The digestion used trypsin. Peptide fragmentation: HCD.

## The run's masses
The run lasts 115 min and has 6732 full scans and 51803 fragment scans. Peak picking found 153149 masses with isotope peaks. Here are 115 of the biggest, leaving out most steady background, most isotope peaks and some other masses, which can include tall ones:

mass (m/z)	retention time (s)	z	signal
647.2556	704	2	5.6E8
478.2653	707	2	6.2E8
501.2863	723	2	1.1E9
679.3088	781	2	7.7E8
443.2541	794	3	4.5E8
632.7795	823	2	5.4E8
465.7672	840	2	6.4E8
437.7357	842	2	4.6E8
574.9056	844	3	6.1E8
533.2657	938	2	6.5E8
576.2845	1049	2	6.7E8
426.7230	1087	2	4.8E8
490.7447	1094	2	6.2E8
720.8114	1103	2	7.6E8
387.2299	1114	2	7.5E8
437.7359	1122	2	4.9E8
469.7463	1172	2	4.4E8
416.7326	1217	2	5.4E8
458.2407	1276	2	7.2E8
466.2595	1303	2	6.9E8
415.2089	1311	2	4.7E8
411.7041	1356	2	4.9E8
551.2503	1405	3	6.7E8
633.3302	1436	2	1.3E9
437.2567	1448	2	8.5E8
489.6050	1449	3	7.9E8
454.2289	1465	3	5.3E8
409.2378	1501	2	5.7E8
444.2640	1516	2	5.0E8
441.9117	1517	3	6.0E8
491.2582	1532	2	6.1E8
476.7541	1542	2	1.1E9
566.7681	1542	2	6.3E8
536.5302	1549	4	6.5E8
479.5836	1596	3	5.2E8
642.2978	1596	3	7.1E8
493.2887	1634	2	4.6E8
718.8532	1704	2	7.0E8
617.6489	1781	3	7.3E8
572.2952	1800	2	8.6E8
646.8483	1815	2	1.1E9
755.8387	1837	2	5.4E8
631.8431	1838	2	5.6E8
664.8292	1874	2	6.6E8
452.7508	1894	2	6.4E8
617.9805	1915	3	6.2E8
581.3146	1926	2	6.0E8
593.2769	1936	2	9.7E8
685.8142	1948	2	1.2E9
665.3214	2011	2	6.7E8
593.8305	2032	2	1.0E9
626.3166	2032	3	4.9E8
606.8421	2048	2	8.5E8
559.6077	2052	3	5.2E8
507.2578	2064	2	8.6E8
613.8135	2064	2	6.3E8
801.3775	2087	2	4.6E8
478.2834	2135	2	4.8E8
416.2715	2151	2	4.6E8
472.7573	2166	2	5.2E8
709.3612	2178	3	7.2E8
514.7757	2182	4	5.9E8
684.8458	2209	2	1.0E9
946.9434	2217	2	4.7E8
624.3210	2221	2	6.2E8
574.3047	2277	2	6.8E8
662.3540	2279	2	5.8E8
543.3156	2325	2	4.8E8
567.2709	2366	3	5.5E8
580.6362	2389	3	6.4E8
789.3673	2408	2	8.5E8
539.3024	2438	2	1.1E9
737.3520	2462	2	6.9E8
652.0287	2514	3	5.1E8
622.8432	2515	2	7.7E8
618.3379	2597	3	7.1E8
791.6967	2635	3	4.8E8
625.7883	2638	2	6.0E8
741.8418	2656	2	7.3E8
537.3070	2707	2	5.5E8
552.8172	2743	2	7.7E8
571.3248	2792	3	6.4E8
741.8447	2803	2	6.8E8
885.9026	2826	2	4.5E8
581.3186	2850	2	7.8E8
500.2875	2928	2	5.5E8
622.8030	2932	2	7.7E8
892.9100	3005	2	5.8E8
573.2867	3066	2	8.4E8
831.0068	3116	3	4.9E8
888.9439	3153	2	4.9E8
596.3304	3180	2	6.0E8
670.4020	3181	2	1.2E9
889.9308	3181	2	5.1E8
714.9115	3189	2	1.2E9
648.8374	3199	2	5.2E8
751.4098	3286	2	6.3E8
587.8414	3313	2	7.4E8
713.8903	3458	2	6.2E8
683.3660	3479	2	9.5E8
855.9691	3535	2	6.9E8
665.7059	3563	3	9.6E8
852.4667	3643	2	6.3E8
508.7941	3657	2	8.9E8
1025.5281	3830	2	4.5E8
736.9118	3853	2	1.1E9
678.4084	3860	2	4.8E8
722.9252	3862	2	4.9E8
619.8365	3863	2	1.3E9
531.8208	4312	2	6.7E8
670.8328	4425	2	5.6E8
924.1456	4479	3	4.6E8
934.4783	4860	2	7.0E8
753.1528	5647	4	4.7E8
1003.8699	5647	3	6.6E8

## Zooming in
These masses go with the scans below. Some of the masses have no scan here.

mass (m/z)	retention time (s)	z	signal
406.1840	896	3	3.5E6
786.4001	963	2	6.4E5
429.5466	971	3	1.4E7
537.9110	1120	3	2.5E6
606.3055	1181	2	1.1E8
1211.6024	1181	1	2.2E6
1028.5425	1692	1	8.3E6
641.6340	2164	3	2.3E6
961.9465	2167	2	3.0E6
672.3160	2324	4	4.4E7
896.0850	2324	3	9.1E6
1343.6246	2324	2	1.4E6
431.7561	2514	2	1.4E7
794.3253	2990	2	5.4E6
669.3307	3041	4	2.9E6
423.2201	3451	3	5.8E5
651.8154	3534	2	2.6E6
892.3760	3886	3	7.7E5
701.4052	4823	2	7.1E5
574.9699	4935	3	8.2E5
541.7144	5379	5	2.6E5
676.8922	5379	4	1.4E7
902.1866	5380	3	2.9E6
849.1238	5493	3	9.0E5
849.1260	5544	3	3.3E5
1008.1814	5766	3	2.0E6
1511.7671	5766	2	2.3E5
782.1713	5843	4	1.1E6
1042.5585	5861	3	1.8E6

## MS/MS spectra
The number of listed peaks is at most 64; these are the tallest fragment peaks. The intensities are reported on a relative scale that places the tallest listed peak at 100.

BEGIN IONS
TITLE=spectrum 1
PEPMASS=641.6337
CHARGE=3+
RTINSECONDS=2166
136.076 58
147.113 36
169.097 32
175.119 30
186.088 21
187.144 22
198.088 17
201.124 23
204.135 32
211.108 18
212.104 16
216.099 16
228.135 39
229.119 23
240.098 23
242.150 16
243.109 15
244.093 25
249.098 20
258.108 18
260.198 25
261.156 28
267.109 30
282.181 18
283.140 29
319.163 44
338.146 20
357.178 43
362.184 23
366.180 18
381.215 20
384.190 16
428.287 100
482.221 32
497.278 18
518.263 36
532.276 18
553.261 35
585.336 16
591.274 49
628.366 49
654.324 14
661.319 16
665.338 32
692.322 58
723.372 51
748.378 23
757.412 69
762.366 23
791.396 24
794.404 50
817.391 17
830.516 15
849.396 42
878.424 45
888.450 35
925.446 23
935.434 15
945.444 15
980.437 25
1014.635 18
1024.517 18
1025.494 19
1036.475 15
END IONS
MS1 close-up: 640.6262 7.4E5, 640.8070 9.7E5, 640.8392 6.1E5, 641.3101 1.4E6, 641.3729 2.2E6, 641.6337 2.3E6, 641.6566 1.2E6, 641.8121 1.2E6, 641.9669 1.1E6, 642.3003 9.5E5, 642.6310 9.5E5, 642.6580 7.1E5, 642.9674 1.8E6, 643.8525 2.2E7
Peptide matches:
#1 GAGGFGSTGQNTMEAEPALK (90%)
Marked peaks: y1 at 147.113, b3 at 186.088, b4 at 243.109, y2 at 260.198, y4 at 428.287, y6 at 628.366, y7 at 757.412, y8 at 888.450
Apparently also in the isolation window: VQTSVPANTFSVTGSADNK, charge 3, m/z 641.65; its peaks: b2 at 228.135, y2 at 261.156, y6 at 591.274, y7 at 692.322, y9 at 878.424, y10 at 1025.494

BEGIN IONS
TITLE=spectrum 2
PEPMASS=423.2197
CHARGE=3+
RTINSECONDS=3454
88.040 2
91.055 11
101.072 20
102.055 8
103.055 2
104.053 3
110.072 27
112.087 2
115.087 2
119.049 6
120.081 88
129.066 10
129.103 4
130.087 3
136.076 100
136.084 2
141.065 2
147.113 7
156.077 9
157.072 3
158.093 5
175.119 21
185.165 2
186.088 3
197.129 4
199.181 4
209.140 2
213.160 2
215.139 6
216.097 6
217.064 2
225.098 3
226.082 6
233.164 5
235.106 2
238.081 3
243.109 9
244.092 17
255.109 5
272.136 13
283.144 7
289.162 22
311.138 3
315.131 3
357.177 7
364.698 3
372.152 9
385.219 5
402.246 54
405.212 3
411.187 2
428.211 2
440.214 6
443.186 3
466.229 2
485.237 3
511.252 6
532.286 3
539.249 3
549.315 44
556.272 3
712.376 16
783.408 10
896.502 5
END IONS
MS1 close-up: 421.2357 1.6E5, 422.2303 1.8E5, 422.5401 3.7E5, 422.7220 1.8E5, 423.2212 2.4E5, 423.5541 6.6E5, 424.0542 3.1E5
Peptide matches:
#1 GANELAYFLNR (99%)
Marked peaks: a2 at 101.072, imm. E at 102.055, imm. R-NH3 at 112.087, imm. F at 120.081, b2 at 129.066, imm. Y at 136.076, y1-NH3 at 158.093, y1 at 175.119, int(AN) at 186.088, int(NE-CO) at 216.097, b3-H2O at 225.098, b3-NH3 at 226.082, int(AY) at 235.106, b3 at 243.109, int(NE) at 244.092, y2-NH3 at 272.136, int(YF-CO) at 283.144, y2 at 289.162, int(YF) at 311.138, int(ANE) at 315.131, int(NEL) at 357.177, b4 at 372.152, y3-NH3 at 385.219, y3 at 402.246, int(ANEL) at 428.211, b5 at 485.237, y4-NH3 at 532.286, b6-NH3 at 539.249, y4 at 549.315, b6 at 556.272, y5 at 712.376, y6 at 783.408, y7 at 896.502

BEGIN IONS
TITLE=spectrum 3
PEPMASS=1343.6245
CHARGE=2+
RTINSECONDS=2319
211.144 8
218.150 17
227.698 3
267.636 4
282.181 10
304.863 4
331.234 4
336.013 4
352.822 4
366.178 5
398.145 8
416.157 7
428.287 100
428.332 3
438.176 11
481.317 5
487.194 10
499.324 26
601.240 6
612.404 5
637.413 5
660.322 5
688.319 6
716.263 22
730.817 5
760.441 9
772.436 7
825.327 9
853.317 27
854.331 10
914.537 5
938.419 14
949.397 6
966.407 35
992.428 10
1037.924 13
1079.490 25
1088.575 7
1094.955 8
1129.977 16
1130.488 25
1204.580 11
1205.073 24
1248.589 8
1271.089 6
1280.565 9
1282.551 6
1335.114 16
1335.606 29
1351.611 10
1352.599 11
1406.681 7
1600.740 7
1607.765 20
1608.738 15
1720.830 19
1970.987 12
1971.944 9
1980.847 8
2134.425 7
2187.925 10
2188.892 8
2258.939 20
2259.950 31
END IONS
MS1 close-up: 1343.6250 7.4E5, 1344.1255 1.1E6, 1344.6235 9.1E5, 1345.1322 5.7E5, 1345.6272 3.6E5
Peptide matches:
#1 YDHANDHIISNASC[Carbamidomethyl]TTNC[Carbamidomethyl]LAPLAK (99%)
Marked peaks: int(PL) at 211.144, y2 at 218.150, int(LAP) at 282.181, y3 at 331.234, int(DHI) at 366.178, b3-H2O at 398.145, b3 at 416.157, y4 at 428.287, int(DHAN) at 438.176, b4 at 487.194, y5 at 499.324, b5 at 601.240, y6 at 612.404, b6 at 716.263, y7 at 772.436, a7 at 825.327, b7 at 853.317, b8 at 966.407, b18++ at 1037.924, b9 at 1079.490, y10 at 1088.575, b20++ at 1129.977, b20++ isotope at 1130.488, y22++ at 1204.580, y22++ isotope at 1205.073, b11 at 1280.565, prec-NH3++ at 1335.114, prec-NH3++ isotope at 1335.606, b12 at 1351.611, y13 at 1406.681, y15 at 1607.765, y16 at 1720.830, y18 at 1970.987, b19 at 2187.925, b20 at 2258.939, b20 isotope at 2259.950

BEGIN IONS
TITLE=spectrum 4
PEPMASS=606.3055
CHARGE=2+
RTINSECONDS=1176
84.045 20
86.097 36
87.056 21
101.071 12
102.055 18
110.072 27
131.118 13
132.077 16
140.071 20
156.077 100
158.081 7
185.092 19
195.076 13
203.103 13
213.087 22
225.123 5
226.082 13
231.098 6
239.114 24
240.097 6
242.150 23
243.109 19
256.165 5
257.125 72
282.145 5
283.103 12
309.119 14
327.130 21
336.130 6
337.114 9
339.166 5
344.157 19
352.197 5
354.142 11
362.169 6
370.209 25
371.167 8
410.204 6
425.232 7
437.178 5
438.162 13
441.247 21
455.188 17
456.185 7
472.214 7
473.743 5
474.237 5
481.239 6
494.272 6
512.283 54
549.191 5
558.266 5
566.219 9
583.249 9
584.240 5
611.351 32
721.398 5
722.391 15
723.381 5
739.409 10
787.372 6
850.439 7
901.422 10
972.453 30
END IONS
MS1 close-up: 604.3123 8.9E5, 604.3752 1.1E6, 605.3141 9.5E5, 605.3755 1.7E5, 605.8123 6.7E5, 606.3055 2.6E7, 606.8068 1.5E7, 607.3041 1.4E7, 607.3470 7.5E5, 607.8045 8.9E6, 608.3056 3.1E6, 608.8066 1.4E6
Peptide matches:
#1 ETNQQVAALTH (99%)
Marked peaks: imm. E-H2O at 84.045, imm. L/I at 86.097, imm. N at 87.056, imm. Q at 101.071, a1 at 102.055, imm. H at 110.072, y1 at 156.077, a2 at 203.103, b2-H2O at 213.087, b2 at 231.098, y2-H2O at 239.114, int(VAA) at 242.150, int(NQ) at 243.109, int(AAL) at 256.165, y2 at 257.125, b3-H2O at 327.130, int(TNQ) at 344.157, y3-H2O at 352.197, y3 at 370.209, int(NQQ) at 371.167, y8-H2O++ at 425.232, y4 at 441.247, b4-H2O at 455.188, int(TNQQ) at 472.214, y5-H2O at 494.272, y5 at 512.283, b5-H2O at 583.249, y6 at 611.351, y7-H2O at 721.398, y7-NH3 at 722.391, y7 at 739.409, y8-NH3 at 850.439

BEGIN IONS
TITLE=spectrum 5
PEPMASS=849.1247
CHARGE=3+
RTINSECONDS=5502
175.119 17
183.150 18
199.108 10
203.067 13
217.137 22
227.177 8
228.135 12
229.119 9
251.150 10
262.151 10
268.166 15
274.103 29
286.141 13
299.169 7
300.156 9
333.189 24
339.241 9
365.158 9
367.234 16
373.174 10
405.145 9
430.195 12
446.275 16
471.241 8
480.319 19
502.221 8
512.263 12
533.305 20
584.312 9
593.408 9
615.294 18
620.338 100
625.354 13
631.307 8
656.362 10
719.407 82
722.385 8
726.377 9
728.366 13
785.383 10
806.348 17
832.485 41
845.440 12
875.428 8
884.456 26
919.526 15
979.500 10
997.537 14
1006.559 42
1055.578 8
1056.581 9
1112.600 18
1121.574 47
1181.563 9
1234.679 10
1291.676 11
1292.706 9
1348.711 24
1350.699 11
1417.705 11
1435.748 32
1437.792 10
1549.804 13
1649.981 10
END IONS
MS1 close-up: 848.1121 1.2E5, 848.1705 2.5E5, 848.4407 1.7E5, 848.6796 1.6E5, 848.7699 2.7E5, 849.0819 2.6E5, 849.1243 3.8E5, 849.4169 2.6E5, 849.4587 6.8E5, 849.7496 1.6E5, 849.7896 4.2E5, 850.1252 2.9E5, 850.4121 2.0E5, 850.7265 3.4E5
Peptide matches:
#1 LMSDAPIGVLLSGGLDSSLVSSIASR (99%)
Marked peaks: y1 at 175.119, int(SD) at 203.067, a2 at 217.137, int(LL) at 227.177, int(GGL) at 228.135, int(LD) at 229.119, y2 at 262.151, int(PIG) at 268.166, int(SDA) at 274.103, int(GLD) at 286.141, y3 at 333.189, int(PIGV) at 367.234, int(GLDS) at 373.174, int(MSDA) at 405.145, y4 at 446.275, int(PIGVL) at 480.319, y5 at 533.305, int(PIGVLL) at 593.408, y6 at 620.338, y7 at 719.407, b7 at 728.366, b8 at 785.383, y8 at 832.485, b9 at 884.456, y9 at 919.526, b10 at 997.537, y10 at 1006.559, y11 at 1121.574, y12 at 1234.679, y13 at 1291.676, y14 at 1348.711, y15-H2O at 1417.705, y15 at 1435.748

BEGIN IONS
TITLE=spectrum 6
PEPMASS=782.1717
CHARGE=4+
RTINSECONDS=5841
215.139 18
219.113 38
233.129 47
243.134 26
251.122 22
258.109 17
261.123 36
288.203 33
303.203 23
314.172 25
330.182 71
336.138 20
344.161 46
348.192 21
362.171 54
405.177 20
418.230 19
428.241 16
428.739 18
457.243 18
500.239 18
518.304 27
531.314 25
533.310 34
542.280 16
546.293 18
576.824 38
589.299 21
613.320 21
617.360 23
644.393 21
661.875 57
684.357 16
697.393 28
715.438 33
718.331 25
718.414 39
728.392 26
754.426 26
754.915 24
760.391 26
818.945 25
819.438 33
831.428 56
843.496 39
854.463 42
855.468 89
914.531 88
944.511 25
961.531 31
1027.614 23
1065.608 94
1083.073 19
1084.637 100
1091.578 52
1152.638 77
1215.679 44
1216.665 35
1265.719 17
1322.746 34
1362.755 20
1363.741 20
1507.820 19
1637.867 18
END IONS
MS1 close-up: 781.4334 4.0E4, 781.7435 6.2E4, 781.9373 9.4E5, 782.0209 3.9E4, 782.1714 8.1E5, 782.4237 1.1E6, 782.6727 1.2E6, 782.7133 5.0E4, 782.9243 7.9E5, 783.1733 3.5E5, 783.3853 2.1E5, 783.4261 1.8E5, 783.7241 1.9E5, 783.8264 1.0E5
Peptide matches:
#1 AFADALELIPYTLAENAGLSPIHTVTELR (99%)
Marked peaks: int(TL) at 215.139, b2 at 219.113, int(PY-CO) at 233.129, int(LE) at 243.134, int(ADA) at 258.109, int(PY) at 261.123, y2 at 288.203, int(ALE) at 314.172, int(PYT-H2O) at 344.161, int(PYT) at 362.171, b4 at 405.177, y7++ at 428.241, y7++ isotope at 428.739, y9++ at 533.310, y15+++ at 546.293, y10++ at 576.824, b6 at 589.299, y5 at 617.360, y12++ at 661.875, y13++ at 697.393, b7 at 718.331, y6 at 718.414, y14++ at 754.426, y15++ at 818.945, b8 at 831.428, y16++ at 854.463, y7 at 855.468, b9 at 944.511, y18++ at 961.531, y9 at 1065.608, y20-NH3++ at 1083.073, y20++ at 1091.578, y10 at 1152.638, y11 at 1265.719, y12 at 1322.746, y14 at 1507.820

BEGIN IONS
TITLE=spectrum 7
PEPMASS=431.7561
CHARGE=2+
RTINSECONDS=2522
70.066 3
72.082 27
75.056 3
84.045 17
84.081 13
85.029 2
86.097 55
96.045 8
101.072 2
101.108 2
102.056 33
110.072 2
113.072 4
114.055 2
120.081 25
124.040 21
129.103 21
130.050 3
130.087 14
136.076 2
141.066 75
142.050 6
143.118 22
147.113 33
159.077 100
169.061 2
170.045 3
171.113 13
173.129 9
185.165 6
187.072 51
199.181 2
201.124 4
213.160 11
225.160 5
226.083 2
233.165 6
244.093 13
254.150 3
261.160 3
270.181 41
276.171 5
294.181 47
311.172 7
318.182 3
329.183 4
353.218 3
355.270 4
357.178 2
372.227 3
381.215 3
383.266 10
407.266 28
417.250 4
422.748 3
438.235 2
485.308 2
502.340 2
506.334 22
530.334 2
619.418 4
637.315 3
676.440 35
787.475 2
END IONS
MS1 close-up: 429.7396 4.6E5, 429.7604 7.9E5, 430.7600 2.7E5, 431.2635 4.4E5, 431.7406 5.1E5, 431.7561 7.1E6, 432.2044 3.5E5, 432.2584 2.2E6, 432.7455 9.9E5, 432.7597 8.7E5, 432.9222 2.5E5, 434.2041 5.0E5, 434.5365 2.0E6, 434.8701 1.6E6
Peptide matches:
#1 GEGIVLFK (99%)
Marked peaks: imm. V at 72.082, imm. E-H2O at 84.045, imm. K-NH3 at 84.081, imm. L/I at 86.097, imm. K at 101.108, imm. E at 102.056, imm. F at 120.081, y1-H2O at 129.103, y1-NH3 at 130.087, int(GI-CO) at 143.118, y1 at 147.113, a2 at 159.077, b2-H2O at 169.061, int(GI) at 171.113, int(IV-CO) at 185.165, b2 at 187.072, int(IV) at 213.160, b3-H2O at 226.083, int(LF-CO) at 233.165, b3 at 244.093, int(LF) at 261.160, int(GIV) at 270.181, y2-H2O at 276.171, y2 at 294.181, a4 at 329.183, b4 at 357.178, int(GIVL) at 383.266, y3 at 407.266, prec-H2O++ at 422.748, b5-H2O at 438.235, y4 at 506.334, y5 at 619.418, y6 at 676.440, y7-H2O at 787.475

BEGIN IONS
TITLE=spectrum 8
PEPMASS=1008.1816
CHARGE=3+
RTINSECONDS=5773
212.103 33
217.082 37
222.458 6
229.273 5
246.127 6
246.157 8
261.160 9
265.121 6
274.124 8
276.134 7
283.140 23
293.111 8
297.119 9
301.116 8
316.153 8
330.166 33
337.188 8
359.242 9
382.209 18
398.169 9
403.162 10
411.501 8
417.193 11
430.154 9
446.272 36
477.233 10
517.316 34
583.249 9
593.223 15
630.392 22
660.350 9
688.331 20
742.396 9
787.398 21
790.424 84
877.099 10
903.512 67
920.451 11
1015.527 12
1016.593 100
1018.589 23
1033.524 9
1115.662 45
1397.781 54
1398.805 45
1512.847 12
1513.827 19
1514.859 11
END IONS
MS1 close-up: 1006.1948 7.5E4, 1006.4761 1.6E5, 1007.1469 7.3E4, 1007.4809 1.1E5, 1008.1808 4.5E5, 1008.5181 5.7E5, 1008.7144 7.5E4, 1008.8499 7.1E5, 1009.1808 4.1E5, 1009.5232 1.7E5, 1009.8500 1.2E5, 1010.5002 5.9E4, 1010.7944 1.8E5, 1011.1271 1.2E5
Peptide matches:
#1 SELFQTVDLYEGQDPNAVLIC[Carbamidomethyl]LASLAR (99%)
Marked peaks: int(PN) at 212.103, b2 at 217.082, int(IC[Carbamidomethyl]-CO) at 246.127, y2 at 246.157, int(LF) at 261.160, int(YE-CO) at 265.121, int(IC[Carbamidomethyl]) at 274.124, int(FQ) at 276.134, int(PNA) at 283.140, int(YE) at 293.111, int(GQD) at 301.116, int(TVD) at 316.153, b3 at 330.166, y3 at 359.242, int(PNAV) at 382.209, int(GQDP) at 398.169, y4 at 446.272, b4 at 477.233, y5 at 517.316, y6 at 630.392, b6-H2O at 688.331, b7-H2O at 787.398, y7 at 790.424, y8 at 903.512, b8 at 920.451, b9-H2O at 1015.527, y9 at 1016.593, b9 at 1033.524, y10 at 1115.662, y13 at 1397.781, y14 at 1512.847

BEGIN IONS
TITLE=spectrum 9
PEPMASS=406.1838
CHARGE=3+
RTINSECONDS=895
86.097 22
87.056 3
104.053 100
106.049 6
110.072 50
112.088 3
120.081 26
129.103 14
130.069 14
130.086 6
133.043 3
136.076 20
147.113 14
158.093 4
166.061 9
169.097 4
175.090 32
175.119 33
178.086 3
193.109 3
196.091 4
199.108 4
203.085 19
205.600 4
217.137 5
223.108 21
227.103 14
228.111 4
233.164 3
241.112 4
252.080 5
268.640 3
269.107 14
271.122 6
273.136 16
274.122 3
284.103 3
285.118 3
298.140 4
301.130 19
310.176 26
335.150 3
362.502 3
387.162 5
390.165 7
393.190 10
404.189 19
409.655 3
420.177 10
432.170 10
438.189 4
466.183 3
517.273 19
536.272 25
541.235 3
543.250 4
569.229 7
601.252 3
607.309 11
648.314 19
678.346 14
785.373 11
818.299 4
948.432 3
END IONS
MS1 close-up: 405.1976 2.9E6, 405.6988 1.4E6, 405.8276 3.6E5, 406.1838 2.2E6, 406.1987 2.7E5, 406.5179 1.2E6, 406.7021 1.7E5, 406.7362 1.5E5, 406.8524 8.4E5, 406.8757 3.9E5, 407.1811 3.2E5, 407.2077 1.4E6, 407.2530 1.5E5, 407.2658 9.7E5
Peptide matches:
#1 MHYHMINDR (99%)
Marked peaks: imm. L/I at 86.097, imm. N at 87.056, imm. M at 104.053, imm. H at 110.072, imm. R-NH3 at 112.088, imm. Y at 136.076, y1-NH3 at 158.093, y1 at 175.119, a2 at 241.112, b2 at 269.107, int(HY-CO) at 273.136, b4++ at 285.118, int(HY) at 301.130, y8+++ at 362.502, y3-NH3 at 387.162, y6++ at 393.190, y3 at 404.189, b3 at 432.170, int(HYH) at 438.189, y4 at 517.273, a4 at 541.235, y8++ at 543.250, b4 at 569.229, y5 at 648.314, y6 at 785.373, y7 at 948.432
Apparently also in the isolation window: MAAPEYK, charge 2, m/z 405.20; its peaks: y1 at 147.113, b2 at 203.085, b3 at 274.122, y2 at 310.176, y4 at 536.272, y5 at 607.309, y6 at 678.346

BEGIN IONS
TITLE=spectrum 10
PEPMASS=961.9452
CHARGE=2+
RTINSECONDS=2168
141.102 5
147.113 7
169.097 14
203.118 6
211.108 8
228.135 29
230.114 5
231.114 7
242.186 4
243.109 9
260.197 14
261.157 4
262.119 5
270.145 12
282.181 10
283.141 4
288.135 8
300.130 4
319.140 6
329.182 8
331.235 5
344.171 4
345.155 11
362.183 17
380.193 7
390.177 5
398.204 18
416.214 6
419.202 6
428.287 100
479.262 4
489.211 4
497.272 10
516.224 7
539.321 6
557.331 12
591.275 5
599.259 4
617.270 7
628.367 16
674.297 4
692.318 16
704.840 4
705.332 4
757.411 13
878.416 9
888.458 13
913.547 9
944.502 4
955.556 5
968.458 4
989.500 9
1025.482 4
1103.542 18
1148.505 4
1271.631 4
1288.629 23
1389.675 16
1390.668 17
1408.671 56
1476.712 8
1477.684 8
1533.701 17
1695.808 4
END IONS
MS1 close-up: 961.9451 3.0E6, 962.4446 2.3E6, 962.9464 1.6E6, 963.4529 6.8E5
The same neutral mass as scan 1, at another charge and at about the same time. The peaks in common include scan 1's b4, y1, y2, y4, y6, y7 and y8.
Peptide matches:
#1 GAGGFGSTGQNTMEAEPALK (90%)
Marked peaks: int(PA-CO) at 141.102, y1 at 147.113, int(PA) at 169.097, y2-H2O at 242.186, b4 at 243.109, y2 at 260.197, int(GGF) at 262.119, int(PAL) at 282.181, int(GQN) at 300.130, int(GGFG) at 319.140, y3 at 331.235, a5 at 362.183, b5 at 390.177, y4 at 428.287, b7-H2O at 516.224, y5-H2O at 539.321, y5 at 557.331, b8-H2O at 617.270, y6 at 628.367, b9-H2O at 674.297, y7 at 757.411, y8 at 888.458, y9 at 989.500, y10 at 1103.542, y12 at 1288.629, y13 at 1389.675, y13 isotope at 1390.668, y14 at 1476.712
Apparently also in the isolation window: VQTSVPANTFSVTGSADNK, charge 2, m/z 961.98; its peaks: b2 at 228.135, y2 at 261.157, b3 at 329.182, b4 at 416.214, y6 at 591.275, y7 at 692.318, y14 at 1408.671

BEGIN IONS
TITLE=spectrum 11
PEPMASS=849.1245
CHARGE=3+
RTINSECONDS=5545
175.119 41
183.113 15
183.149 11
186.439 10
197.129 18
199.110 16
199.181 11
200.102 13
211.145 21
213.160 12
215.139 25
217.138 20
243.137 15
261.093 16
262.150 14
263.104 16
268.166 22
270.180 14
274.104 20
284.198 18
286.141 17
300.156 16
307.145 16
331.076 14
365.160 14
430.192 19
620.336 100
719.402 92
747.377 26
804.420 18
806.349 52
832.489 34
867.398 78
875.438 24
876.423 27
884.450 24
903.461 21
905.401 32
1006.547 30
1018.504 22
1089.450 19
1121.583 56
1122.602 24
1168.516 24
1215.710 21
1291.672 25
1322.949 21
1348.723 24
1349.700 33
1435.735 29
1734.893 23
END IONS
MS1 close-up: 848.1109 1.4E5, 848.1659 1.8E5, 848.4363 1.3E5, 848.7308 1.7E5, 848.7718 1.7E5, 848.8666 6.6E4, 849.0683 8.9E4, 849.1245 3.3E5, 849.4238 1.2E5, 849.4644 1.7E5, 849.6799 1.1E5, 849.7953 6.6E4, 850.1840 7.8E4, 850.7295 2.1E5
Same precursor as scan 5. Recurring here: that scan's y6, y7, y8, y10, y11, y13, y14 and y15.
Peptide matches:
#1 LMSDAPIGVLLSGGLDSSLVSSIASR (90%)
Marked peaks: y1 at 175.119, a2 at 217.138, y2 at 262.150, int(PIG) at 268.166, int(IGV) at 270.180, int(SDA) at 274.104, int(GLD) at 286.141, y6 at 620.336, y7 at 719.402, y8 at 832.489, b9 at 884.450, y10 at 1006.547, y11 at 1121.583, y13 at 1291.672, y14 at 1348.723, y15 at 1435.735

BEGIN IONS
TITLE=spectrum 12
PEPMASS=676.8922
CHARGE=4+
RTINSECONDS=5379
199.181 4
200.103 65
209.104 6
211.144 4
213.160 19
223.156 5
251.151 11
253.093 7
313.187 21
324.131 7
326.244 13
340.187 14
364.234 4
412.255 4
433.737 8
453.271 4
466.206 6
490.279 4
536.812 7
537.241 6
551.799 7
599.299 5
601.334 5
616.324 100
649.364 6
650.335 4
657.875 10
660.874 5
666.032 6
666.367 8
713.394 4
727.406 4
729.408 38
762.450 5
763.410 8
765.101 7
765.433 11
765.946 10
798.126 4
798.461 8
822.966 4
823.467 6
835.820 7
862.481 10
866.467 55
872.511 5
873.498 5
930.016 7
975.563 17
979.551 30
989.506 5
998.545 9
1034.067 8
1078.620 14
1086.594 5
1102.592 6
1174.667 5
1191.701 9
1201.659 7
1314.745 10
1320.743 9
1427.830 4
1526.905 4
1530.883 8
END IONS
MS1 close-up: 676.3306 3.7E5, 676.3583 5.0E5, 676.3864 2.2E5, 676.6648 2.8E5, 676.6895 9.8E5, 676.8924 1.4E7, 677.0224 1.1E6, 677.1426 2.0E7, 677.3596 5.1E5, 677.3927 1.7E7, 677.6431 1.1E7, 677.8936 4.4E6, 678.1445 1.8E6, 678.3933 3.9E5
Peptide matches:
#1 AQLVLIAHDVNPLEIVLHLPALC[Carbamidomethyl]R (99%)
Marked peaks: b2 at 200.103, int(AH) at 209.104, int(PL) at 211.144, int(LV) at 213.160, int(LH-CO) at 223.156, int(LH) at 251.151, int(HD) at 253.093, b3 at 313.187, int(AHD) at 324.131, int(LVL) at 326.244, int(PLE) at 340.187, int(LHL) at 364.234, b4 at 412.255, y7++ at 433.737, int(PLEI) at 453.271, int(HDVN) at 466.206, y8++ at 490.279, y5-NH3 at 599.299, y5 at 616.324, y11++ at 660.874, y17+++ at 666.032, y17+++ isotope at 666.367, y19+++ at 727.406, y6 at 729.408, y20+++ at 765.101, y20+++ isotope at 765.433, y13++ at 765.946, y21+++ at 798.126, y21+++ isotope at 798.461, y14++ at 822.966, y14++ isotope at 823.467, y22+++ at 835.820, y7 at 866.467, y16++ at 930.016, y8 at 979.551, y17++ at 998.545, y18++ at 1034.067, y9 at 1078.620, b11 at 1174.667, y10 at 1191.701, y11 at 1320.743, y13 at 1530.883

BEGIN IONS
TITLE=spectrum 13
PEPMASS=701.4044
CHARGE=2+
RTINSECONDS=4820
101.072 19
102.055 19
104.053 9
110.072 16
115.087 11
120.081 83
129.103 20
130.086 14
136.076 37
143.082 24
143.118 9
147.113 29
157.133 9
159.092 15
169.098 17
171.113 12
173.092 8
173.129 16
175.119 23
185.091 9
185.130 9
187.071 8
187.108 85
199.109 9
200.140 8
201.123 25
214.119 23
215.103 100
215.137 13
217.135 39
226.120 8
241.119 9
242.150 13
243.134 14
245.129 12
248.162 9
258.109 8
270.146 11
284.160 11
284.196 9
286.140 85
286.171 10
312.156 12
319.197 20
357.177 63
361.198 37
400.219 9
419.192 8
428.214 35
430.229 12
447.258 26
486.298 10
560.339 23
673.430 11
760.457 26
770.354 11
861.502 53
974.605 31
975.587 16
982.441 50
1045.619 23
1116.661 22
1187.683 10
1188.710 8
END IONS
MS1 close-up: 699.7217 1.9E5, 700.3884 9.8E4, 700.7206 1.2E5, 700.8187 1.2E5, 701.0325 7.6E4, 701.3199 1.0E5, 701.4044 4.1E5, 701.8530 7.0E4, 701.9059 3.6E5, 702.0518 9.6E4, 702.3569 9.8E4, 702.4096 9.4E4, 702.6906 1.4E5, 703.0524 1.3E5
Peptide matches:
#1 DVAAALTSLIQATK (99%)
Marked peaks: imm. Q at 101.072, int(AA-CO) at 115.087, y1-H2O at 129.103, y1-NH3 at 130.086, int(AA) at 143.082, int(VA-CO) at 143.118, y1 at 147.113, int(AL-CO) at 157.133, int(VA) at 171.113, int(AT) at 173.092, int(SL-CO) at 173.129, int(AL) at 185.130, a2 at 187.108, int(SL) at 201.123, int(AAA) at 214.119, b2 at 215.103, int(LT) at 215.137, int(IQ) at 242.150, y2 at 248.162, b3 at 286.140, y3 at 319.197, b4 at 357.177, a5 at 400.219, b5 at 428.214, y4-NH3 at 430.229, y4 at 447.258, y5 at 560.339, y6 at 673.430, y7 at 760.457, y8 at 861.502, y10 at 1045.619, y11 at 1116.661, y12 at 1187.683

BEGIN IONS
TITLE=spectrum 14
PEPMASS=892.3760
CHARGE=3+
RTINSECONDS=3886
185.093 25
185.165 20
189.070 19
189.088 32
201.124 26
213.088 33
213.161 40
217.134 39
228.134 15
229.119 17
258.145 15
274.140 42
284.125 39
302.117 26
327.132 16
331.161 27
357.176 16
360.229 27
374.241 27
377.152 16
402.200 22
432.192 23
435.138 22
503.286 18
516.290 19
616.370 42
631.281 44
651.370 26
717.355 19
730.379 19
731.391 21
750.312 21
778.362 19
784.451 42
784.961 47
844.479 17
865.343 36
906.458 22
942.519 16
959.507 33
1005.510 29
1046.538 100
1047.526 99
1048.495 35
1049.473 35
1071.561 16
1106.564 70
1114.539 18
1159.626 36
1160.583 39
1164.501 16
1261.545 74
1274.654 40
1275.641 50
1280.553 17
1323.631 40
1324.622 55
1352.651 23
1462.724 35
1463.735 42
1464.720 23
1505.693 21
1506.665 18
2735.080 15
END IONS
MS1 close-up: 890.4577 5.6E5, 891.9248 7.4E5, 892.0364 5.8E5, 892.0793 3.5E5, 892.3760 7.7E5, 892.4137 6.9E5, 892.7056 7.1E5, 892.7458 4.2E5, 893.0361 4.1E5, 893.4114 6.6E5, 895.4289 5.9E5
Peptide matches:
#1 NSTC[Carbamidomethyl]YQNWDPFPDAIDEETDEK selected as M+1 (85%)
Marked peaks: y2-H2O at 258.145, y11++ at 631.281, y6 at 750.312, y7 at 865.343, y9 at 1049.473, y10 at 1164.501, y11 at 1261.545, y21++ at 1280.553, y13 at 1505.693

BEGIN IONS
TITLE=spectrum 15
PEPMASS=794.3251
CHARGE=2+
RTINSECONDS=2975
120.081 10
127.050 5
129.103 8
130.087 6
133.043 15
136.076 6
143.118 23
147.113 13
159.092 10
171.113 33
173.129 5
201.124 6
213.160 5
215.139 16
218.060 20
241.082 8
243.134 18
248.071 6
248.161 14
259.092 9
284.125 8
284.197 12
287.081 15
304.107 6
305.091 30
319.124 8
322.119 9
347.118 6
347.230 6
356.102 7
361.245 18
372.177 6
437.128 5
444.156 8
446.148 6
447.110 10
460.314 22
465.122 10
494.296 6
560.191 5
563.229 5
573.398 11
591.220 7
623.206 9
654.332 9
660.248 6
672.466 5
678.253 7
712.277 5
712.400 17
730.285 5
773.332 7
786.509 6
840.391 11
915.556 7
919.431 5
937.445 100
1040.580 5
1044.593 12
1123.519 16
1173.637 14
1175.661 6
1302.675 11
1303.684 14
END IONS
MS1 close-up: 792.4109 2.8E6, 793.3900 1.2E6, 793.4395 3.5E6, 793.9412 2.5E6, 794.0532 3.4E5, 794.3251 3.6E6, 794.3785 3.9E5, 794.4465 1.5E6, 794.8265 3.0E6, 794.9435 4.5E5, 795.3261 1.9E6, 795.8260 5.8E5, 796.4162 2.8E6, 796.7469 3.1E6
Peptide matches:
#1 C[Carbamidomethyl]GSC[Carbamidomethyl]WPGEC[Carbamidomethyl]FSIK (99%)
Marked peaks: imm. F at 120.081, y1-H2O at 129.103, y1-NH3 at 130.087, a1 at 133.043, y1 at 147.113, imm. W at 159.092, b2 at 218.060, int(PGE) at 284.125, b3-H2O at 287.081, b3 at 305.091, y3 at 347.230, a4 at 437.128, int(PGEC[Carbamidomethyl]) at 444.156, b4-H2O at 447.110, b4 at 465.122, y4 at 494.296, int(PGEC[Carbamidomethyl]F) at 591.220, y5 at 654.332, int(PGEC[Carbamidomethyl]FS) at 678.253, y7 at 840.391, y8-H2O at 919.431, y8 at 937.445, y9 at 1123.519

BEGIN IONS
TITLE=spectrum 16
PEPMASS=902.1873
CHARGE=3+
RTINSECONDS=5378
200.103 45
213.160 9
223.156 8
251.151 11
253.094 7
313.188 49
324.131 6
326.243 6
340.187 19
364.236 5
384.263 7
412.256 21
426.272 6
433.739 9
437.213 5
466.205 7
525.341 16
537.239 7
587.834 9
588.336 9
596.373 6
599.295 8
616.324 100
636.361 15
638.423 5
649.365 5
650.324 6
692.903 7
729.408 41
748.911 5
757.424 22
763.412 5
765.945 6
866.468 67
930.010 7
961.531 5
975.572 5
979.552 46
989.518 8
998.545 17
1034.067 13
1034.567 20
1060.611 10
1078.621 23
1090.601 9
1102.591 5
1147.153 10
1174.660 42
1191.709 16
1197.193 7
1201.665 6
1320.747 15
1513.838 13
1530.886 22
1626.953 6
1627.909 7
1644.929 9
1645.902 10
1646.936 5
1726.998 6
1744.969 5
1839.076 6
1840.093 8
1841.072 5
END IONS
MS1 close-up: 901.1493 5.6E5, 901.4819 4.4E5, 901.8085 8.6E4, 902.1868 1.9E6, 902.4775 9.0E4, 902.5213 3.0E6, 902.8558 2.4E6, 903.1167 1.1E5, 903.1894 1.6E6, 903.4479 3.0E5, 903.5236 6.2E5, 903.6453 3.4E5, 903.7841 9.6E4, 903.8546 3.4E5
The same neutral mass as scan 12, in a different charge state and at about the same time. Shared peaks include scan 12's y9, y10, y11, y13, y13++, y16++, y17++ and y18++.
Peptide matches:
#1 AQLVLIAHDVNPLEIVLHLPALC[Carbamidomethyl]R (99%)
Marked peaks: b2 at 200.103, int(LV) at 213.160, int(LH-CO) at 223.156, int(LH) at 251.151, int(HD) at 253.094, b3 at 313.188, int(AHD) at 324.131, int(LVL) at 326.243, int(PLE) at 340.187, int(LHL) at 364.236, a4 at 384.263, b4 at 412.256, y7++ at 433.739, int(IAHD) at 437.213, int(HDVN) at 466.205, b5 at 525.341, b11++ at 587.834, b11++ isotope at 588.336, y5-NH3 at 599.295, y5 at 616.324, b12++ at 636.361, b6 at 638.423, b13++ at 692.903, y6 at 729.408, b14-NH3++ at 748.911, b14++ at 757.424, y13++ at 765.945, y7 at 866.468, y16++ at 930.010, y8 at 979.552, y17++ at 998.545, y18++ at 1034.067, y18++ isotope at 1034.567, b10 at 1060.611, y9 at 1078.621, y19++ at 1090.601, y20++ at 1147.153, b11 at 1174.660, y10 at 1191.709, y11 at 1320.747, b14 at 1513.838, y13 at 1530.886, y14-NH3 at 1627.909, y14 at 1644.929, b17 at 1839.076, b17 isotope at 1840.093

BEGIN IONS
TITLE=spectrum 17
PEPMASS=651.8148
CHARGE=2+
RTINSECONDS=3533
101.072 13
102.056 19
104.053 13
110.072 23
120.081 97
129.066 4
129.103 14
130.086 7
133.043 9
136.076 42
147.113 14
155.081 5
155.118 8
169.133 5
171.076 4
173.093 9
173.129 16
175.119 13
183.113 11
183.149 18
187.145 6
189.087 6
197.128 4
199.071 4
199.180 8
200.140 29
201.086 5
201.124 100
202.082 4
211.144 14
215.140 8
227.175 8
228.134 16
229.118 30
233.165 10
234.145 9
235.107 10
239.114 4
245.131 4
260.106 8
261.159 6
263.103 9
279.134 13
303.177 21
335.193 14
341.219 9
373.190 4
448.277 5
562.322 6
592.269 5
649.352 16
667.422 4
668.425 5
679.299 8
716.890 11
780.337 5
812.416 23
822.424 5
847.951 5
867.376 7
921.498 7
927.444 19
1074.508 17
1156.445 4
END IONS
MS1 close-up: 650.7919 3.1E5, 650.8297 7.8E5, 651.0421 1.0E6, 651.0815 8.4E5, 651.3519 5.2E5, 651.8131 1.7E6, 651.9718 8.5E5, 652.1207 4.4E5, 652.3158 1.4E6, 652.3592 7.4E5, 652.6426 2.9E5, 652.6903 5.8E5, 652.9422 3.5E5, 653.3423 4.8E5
Peptide matches:
#1 N[Deamidated]LFDYSNLTSK (98%)
Marked peaks: imm. F at 120.081, y1-H2O at 129.103, y1-NH3 at 130.086, imm. Y at 136.076, y1 at 147.113, int(TS-H2O) at 171.076, int(LT-CO) at 187.145, int(TS) at 189.087, int(LT-H2O) at 197.128, int(NL-CO) at 200.140, a2 at 201.124, int(SN) at 202.082, int(LT) at 215.140, int(NL) at 228.134, b2 at 229.118, int(LF-CO) at 233.165, y2 at 234.145, int(FD-CO) at 235.107, int(LF) at 261.159, int(FD) at 263.103, y3 at 335.193, y4 at 448.277, y5 at 562.322, y6 at 649.352, y7 at 812.416, y8 at 927.444, y9 at 1074.508

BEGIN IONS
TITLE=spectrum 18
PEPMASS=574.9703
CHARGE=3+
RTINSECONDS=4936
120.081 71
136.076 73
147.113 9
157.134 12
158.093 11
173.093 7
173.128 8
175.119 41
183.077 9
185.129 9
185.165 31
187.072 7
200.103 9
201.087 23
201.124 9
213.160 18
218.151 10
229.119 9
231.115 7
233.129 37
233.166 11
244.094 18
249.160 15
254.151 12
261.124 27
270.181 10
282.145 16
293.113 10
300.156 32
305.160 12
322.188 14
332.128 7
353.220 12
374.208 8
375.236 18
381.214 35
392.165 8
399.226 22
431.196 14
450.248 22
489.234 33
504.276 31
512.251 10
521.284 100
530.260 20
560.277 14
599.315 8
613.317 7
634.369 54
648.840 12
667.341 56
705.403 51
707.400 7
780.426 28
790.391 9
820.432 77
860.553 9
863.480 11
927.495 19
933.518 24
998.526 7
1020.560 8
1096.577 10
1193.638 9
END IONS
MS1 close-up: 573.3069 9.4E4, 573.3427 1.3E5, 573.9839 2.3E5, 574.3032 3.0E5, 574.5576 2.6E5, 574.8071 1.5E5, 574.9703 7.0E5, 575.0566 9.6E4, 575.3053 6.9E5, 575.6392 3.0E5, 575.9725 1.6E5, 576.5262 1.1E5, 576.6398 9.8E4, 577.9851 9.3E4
Peptide matches:
#1 EAVVMPYLDALAQFR (99%)
Marked peaks: imm. F at 120.081, imm. Y at 136.076, int(AL-CO) at 157.134, y1-NH3 at 158.093, a2 at 173.093, y1 at 175.119, b2-H2O at 183.077, int(AL) at 185.129, int(DA) at 187.072, int(AQ) at 200.103, b2 at 201.087, int(LD-CO) at 201.124, int(LD) at 229.119, int(VM) at 231.115, int(PY-CO) at 233.129, int(PY) at 261.124, int(AVV) at 270.181, b3-H2O at 282.145, b3 at 300.156, y2-NH3 at 305.160, y2 at 322.188, int(PYL) at 374.208, b4-H2O at 381.214, int(MPY) at 392.165, b4 at 399.226, y3 at 450.248, int(PYLD) at 489.234, b5-H2O at 512.251, y4 at 521.284, b5 at 530.260, int(PYLDA) at 560.277, y5 at 634.369, y6 at 705.403, b7 at 790.391, y7 at 820.432, y8 at 933.518, y9 at 1096.577, y10 at 1193.638

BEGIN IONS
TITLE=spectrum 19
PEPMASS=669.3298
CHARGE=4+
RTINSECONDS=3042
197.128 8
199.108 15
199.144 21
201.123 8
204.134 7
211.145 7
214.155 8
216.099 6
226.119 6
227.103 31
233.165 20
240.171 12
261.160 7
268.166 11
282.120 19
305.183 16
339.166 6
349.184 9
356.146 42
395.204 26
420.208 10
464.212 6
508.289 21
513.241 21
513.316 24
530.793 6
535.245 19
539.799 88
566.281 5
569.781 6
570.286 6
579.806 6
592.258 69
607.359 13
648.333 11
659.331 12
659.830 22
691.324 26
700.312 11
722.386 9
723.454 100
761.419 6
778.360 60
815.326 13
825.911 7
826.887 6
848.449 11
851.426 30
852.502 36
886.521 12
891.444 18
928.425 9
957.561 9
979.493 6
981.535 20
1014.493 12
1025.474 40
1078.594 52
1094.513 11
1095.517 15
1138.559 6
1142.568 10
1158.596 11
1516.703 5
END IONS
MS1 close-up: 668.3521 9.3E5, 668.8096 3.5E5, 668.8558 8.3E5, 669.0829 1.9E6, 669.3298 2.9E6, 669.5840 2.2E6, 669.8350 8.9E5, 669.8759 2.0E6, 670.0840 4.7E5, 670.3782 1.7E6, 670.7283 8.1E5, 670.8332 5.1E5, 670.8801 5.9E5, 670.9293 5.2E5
Peptide matches:
#1 SGHIIVDEYQN[Deamidated]TSAPGILSVGDDTGK (65%)
#2 SGHIIVDEYQNTSAPGILSVGDDTGK selected as M+1 (15%)
#3 SGHIIVDEYQ[Deamidated]NTSAPGILSVGDDTGK (5%)
The 1 Da shift has two readings: isotope or deamidation.
Marked peaks (first sequence): y2 at 204.134, int(APG) at 226.119, int(PGI) at 268.166, b3 at 282.120, y3 at 305.183, b4 at 395.204, y4 at 420.208, b5 at 508.289, y12++ at 579.806, y6 at 592.258, b6 at 607.359, y7 at 691.324, b7 at 722.386, y8 at 778.360, b16-H2O++ at 826.887, b8 at 851.426, y9 at 891.444, b9 at 1014.493, y20-H2O++ at 1025.474, y12 at 1158.596, b14 at 1516.703

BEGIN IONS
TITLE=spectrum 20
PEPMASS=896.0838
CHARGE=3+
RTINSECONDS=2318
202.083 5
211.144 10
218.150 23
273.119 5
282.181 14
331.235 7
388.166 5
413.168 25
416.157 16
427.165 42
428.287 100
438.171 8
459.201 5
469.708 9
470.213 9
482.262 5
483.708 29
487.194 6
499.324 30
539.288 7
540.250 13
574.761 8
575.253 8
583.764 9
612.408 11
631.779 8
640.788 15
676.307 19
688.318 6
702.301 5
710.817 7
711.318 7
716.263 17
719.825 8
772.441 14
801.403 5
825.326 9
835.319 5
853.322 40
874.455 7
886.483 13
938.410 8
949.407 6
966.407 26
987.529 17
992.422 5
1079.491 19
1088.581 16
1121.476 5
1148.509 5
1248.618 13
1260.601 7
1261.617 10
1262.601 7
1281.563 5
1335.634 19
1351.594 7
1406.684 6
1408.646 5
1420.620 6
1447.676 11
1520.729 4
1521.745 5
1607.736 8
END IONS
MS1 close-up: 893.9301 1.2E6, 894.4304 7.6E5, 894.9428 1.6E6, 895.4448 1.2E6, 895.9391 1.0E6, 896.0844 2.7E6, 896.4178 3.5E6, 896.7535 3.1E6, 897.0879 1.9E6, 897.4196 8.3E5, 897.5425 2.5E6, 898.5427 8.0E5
The same neutral mass as scan 3, at another charge and at about the same time. Recurring here: scan 3's y2, y3, y4, y5, y6, y7, y10 and y13.
Peptide matches:
#1 YDHANDHIISNASC[Carbamidomethyl]TTNC[Carbamidomethyl]LAPLAK (99%)
Marked peaks: int(SN) at 202.083, int(PL) at 211.144, y2 at 218.150, int(SNA) at 273.119, int(LAP) at 282.181, y3 at 331.235, a3 at 388.166, b3 at 416.157, b7++ at 427.165, y4 at 428.287, int(DHAN) at 438.171, a4 at 459.201, b8++ at 483.708, b4 at 487.194, y5 at 499.324, b9++ at 540.250, b10-H2O++ at 574.761, b10-NH3++ at 575.253, b10++ at 583.764, y6 at 612.408, b11-H2O++ at 631.779, b11++ at 640.788, b12++ at 676.307, b13-H2O++ at 710.817, b13-H2O++ isotope at 711.318, b6 at 716.263, b13++ at 719.825, y7 at 772.441, a7 at 825.326, b7-H2O at 835.319, b7 at 853.322, y8 at 886.483, a8 at 938.410, b8 at 966.407, y9 at 987.529, b9 at 1079.491, y10 at 1088.581, b20-NH3++ at 1121.476, b10-H2O at 1148.509, y11 at 1248.618, y12 at 1335.634, b12 at 1351.594, y13 at 1406.684, b13-H2O at 1420.620, y14 at 1520.729

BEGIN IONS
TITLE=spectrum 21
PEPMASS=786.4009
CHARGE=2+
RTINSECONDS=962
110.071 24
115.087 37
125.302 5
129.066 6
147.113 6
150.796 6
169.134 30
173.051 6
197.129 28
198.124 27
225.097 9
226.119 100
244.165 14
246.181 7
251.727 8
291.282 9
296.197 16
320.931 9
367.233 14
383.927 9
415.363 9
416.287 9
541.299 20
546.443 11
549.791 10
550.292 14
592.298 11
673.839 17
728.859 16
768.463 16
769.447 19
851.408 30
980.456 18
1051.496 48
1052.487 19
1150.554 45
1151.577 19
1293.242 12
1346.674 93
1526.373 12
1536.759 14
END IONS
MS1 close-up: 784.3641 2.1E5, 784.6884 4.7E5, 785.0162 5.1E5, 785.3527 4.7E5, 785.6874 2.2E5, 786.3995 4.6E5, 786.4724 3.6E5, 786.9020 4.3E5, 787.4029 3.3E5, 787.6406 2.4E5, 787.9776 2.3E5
Peptide matches:
#1 PQPVVAESTASSSSPK (99%)
Marked peaks: y1 at 147.113, int(PV-CO) at 169.134, int(PV) at 197.129, a2 at 198.124, b2 at 226.119, y2 at 244.165, int(PVV) at 296.197, int(PVVA) at 367.233, y6 at 592.298, y14++ at 673.839, y15-H2O++ at 728.859, y9 at 851.408, y10 at 980.456, y11 at 1051.496, y12 at 1150.554, y14 at 1346.674

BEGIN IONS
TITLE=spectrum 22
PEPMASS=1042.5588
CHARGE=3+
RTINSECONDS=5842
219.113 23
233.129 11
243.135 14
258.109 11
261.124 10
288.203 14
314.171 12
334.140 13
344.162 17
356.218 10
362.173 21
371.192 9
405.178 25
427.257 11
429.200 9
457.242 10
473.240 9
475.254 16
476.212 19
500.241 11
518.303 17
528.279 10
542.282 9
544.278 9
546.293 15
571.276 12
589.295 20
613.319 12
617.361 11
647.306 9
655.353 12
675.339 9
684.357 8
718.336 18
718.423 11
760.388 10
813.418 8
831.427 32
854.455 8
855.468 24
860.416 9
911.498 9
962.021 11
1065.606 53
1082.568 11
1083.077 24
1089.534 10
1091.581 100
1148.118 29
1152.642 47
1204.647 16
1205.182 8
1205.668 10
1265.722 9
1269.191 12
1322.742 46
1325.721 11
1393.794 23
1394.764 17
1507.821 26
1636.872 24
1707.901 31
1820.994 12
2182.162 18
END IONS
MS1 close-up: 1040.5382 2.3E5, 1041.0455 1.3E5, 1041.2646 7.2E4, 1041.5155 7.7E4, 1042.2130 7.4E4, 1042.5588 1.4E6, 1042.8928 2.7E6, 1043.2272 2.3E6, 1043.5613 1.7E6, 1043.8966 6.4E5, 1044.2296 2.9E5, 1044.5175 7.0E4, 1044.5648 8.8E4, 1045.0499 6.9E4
Same neutral mass as scan 6, in a different charge state and at about the same time. Recurring here: that scan's y7, y9, y10, y11, y12, y14, y16++ and y20++.
Peptide matches:
#1 AFADALELIPYTLAENAGLSPIHTVTELR (98%)
Marked peaks: b2 at 219.113, int(PY-CO) at 233.129, int(LE) at 243.135, int(ADA) at 258.109, int(PY) at 261.124, y2 at 288.203, int(ALE) at 314.171, int(FAD) at 334.140, int(PYT-H2O) at 344.162, int(LEL) at 356.218, int(PYT) at 362.173, int(ADAL) at 371.192, b4 at 405.178, int(ALEL) at 427.257, int(DALE) at 429.200, int(IPYT) at 475.254, b5 at 476.212, y4 at 518.303, int(PYTLA) at 546.293, b6 at 589.295, y5 at 617.361, int(PYTLAE) at 675.339, b7 at 718.336, y6 at 718.423, b8-H2O at 813.418, b8 at 831.427, y16++ at 854.455, y7 at 855.468, y9 at 1065.606, y20-H2O++ at 1082.568, y20-NH3++ at 1083.077, y20++ at 1091.581, y21++ at 1148.118, y10 at 1152.642, b11 at 1204.647, y11 at 1265.722, y23++ at 1269.191, y12 at 1322.742, y24++ at 1325.721, y13 at 1393.794, y14 at 1507.821, y15 at 1636.872, y16 at 1707.901, y17 at 1820.994, y20 at 2182.162

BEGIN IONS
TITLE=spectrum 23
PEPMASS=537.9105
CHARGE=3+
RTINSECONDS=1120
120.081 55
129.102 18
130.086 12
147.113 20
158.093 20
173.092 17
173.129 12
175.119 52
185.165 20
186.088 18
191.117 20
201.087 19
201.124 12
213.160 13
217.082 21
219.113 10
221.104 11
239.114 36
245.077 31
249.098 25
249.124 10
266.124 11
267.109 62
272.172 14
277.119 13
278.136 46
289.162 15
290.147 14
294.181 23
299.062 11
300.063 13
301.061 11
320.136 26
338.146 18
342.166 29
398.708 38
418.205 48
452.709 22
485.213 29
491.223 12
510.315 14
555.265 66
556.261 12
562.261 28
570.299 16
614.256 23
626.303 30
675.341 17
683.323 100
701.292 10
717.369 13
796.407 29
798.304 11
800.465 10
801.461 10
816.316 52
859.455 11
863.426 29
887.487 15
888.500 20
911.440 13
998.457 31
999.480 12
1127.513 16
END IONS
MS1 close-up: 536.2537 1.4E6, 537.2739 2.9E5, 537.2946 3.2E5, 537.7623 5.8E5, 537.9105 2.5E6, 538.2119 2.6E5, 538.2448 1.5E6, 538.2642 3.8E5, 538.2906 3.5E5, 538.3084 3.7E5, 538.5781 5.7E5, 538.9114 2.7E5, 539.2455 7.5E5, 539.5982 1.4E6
Peptide matches:
#1 HEAFESDLGAHQDR (99%)
Marked peaks: imm. F at 120.081, y1-NH3 at 158.093, int(EA-CO) at 173.092, y1 at 175.119, int(AF-CO) at 191.117, int(EA) at 201.087, int(ES) at 217.082, int(AF) at 219.113, a2 at 239.114, b2-H2O at 249.098, int(FE-CO) at 249.124, int(HQ) at 266.124, b2 at 267.109, int(FE) at 277.119, y4++ at 278.136, y2 at 290.147, b3-H2O at 320.136, b3 at 338.146, y6++ at 342.166, y7++ at 398.708, y3 at 418.205, b4 at 485.213, y9-NH3++ at 491.223, y4 at 555.265, b5 at 614.256, y5 at 626.303, y6 at 683.323, b6 at 701.292, y7 at 796.407, b7-H2O at 798.304, b7 at 816.316, y8 at 911.440, y9 at 998.457, y10 at 1127.513

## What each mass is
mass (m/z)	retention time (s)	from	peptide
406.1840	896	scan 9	MHYHMINDR
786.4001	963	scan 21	PQPVVAESTASSSSPK
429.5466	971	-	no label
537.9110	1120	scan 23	HEAFESDLGAHQDR
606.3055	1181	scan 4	ETNQQVAALTH
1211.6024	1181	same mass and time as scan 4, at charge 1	ETNQQVAALTH
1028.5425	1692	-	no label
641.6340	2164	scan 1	GAGGFGSTGQNTMEAEPALK
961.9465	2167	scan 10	GAGGFGSTGQNTMEAEPALK
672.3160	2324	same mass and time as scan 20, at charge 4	YDHANDHIISNASC[Carbamidomethyl]TTNC[Carbamidomethyl]LAPLAK
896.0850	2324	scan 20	YDHANDHIISNASC[Carbamidomethyl]TTNC[Carbamidomethyl]LAPLAK
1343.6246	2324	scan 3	YDHANDHIISNASC[Carbamidomethyl]TTNC[Carbamidomethyl]LAPLAK
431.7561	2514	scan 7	GEGIVLFK
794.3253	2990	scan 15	C[Carbamidomethyl]GSC[Carbamidomethyl]WPGEC[Carbamidomethyl]FSIK
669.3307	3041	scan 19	SGHIIVDEYQN[Deamidated]TSAPGILSVGDDTGK (uncertain)
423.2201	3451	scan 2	GANELAYFLNR
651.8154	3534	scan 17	N[Deamidated]LFDYSNLTSK
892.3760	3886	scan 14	NSTC[Carbamidomethyl]YQNWDPFPDAIDEETDEK selected as M+1
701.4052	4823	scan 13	DVAAALTSLIQATK
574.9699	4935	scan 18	EAVVMPYLDALAQFR
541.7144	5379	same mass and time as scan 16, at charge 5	AQLVLIAHDVNPLEIVLHLPALC[Carbamidomethyl]R
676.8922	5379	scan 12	AQLVLIAHDVNPLEIVLHLPALC[Carbamidomethyl]R
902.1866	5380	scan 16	AQLVLIAHDVNPLEIVLHLPALC[Carbamidomethyl]R
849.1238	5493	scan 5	LMSDAPIGVLLSGGLDSSLVSSIASR
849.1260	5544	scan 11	LMSDAPIGVLLSGGLDSSLVSSIASR
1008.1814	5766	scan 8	SELFQTVDLYEGQDPNAVLIC[Carbamidomethyl]LASLAR
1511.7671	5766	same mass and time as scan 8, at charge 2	SELFQTVDLYEGQDPNAVLIC[Carbamidomethyl]LASLAR
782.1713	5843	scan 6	AFADALELIPYTLAENAGLSPIHTVTELR
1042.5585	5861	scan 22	AFADALELIPYTLAENAGLSPIHTVTELR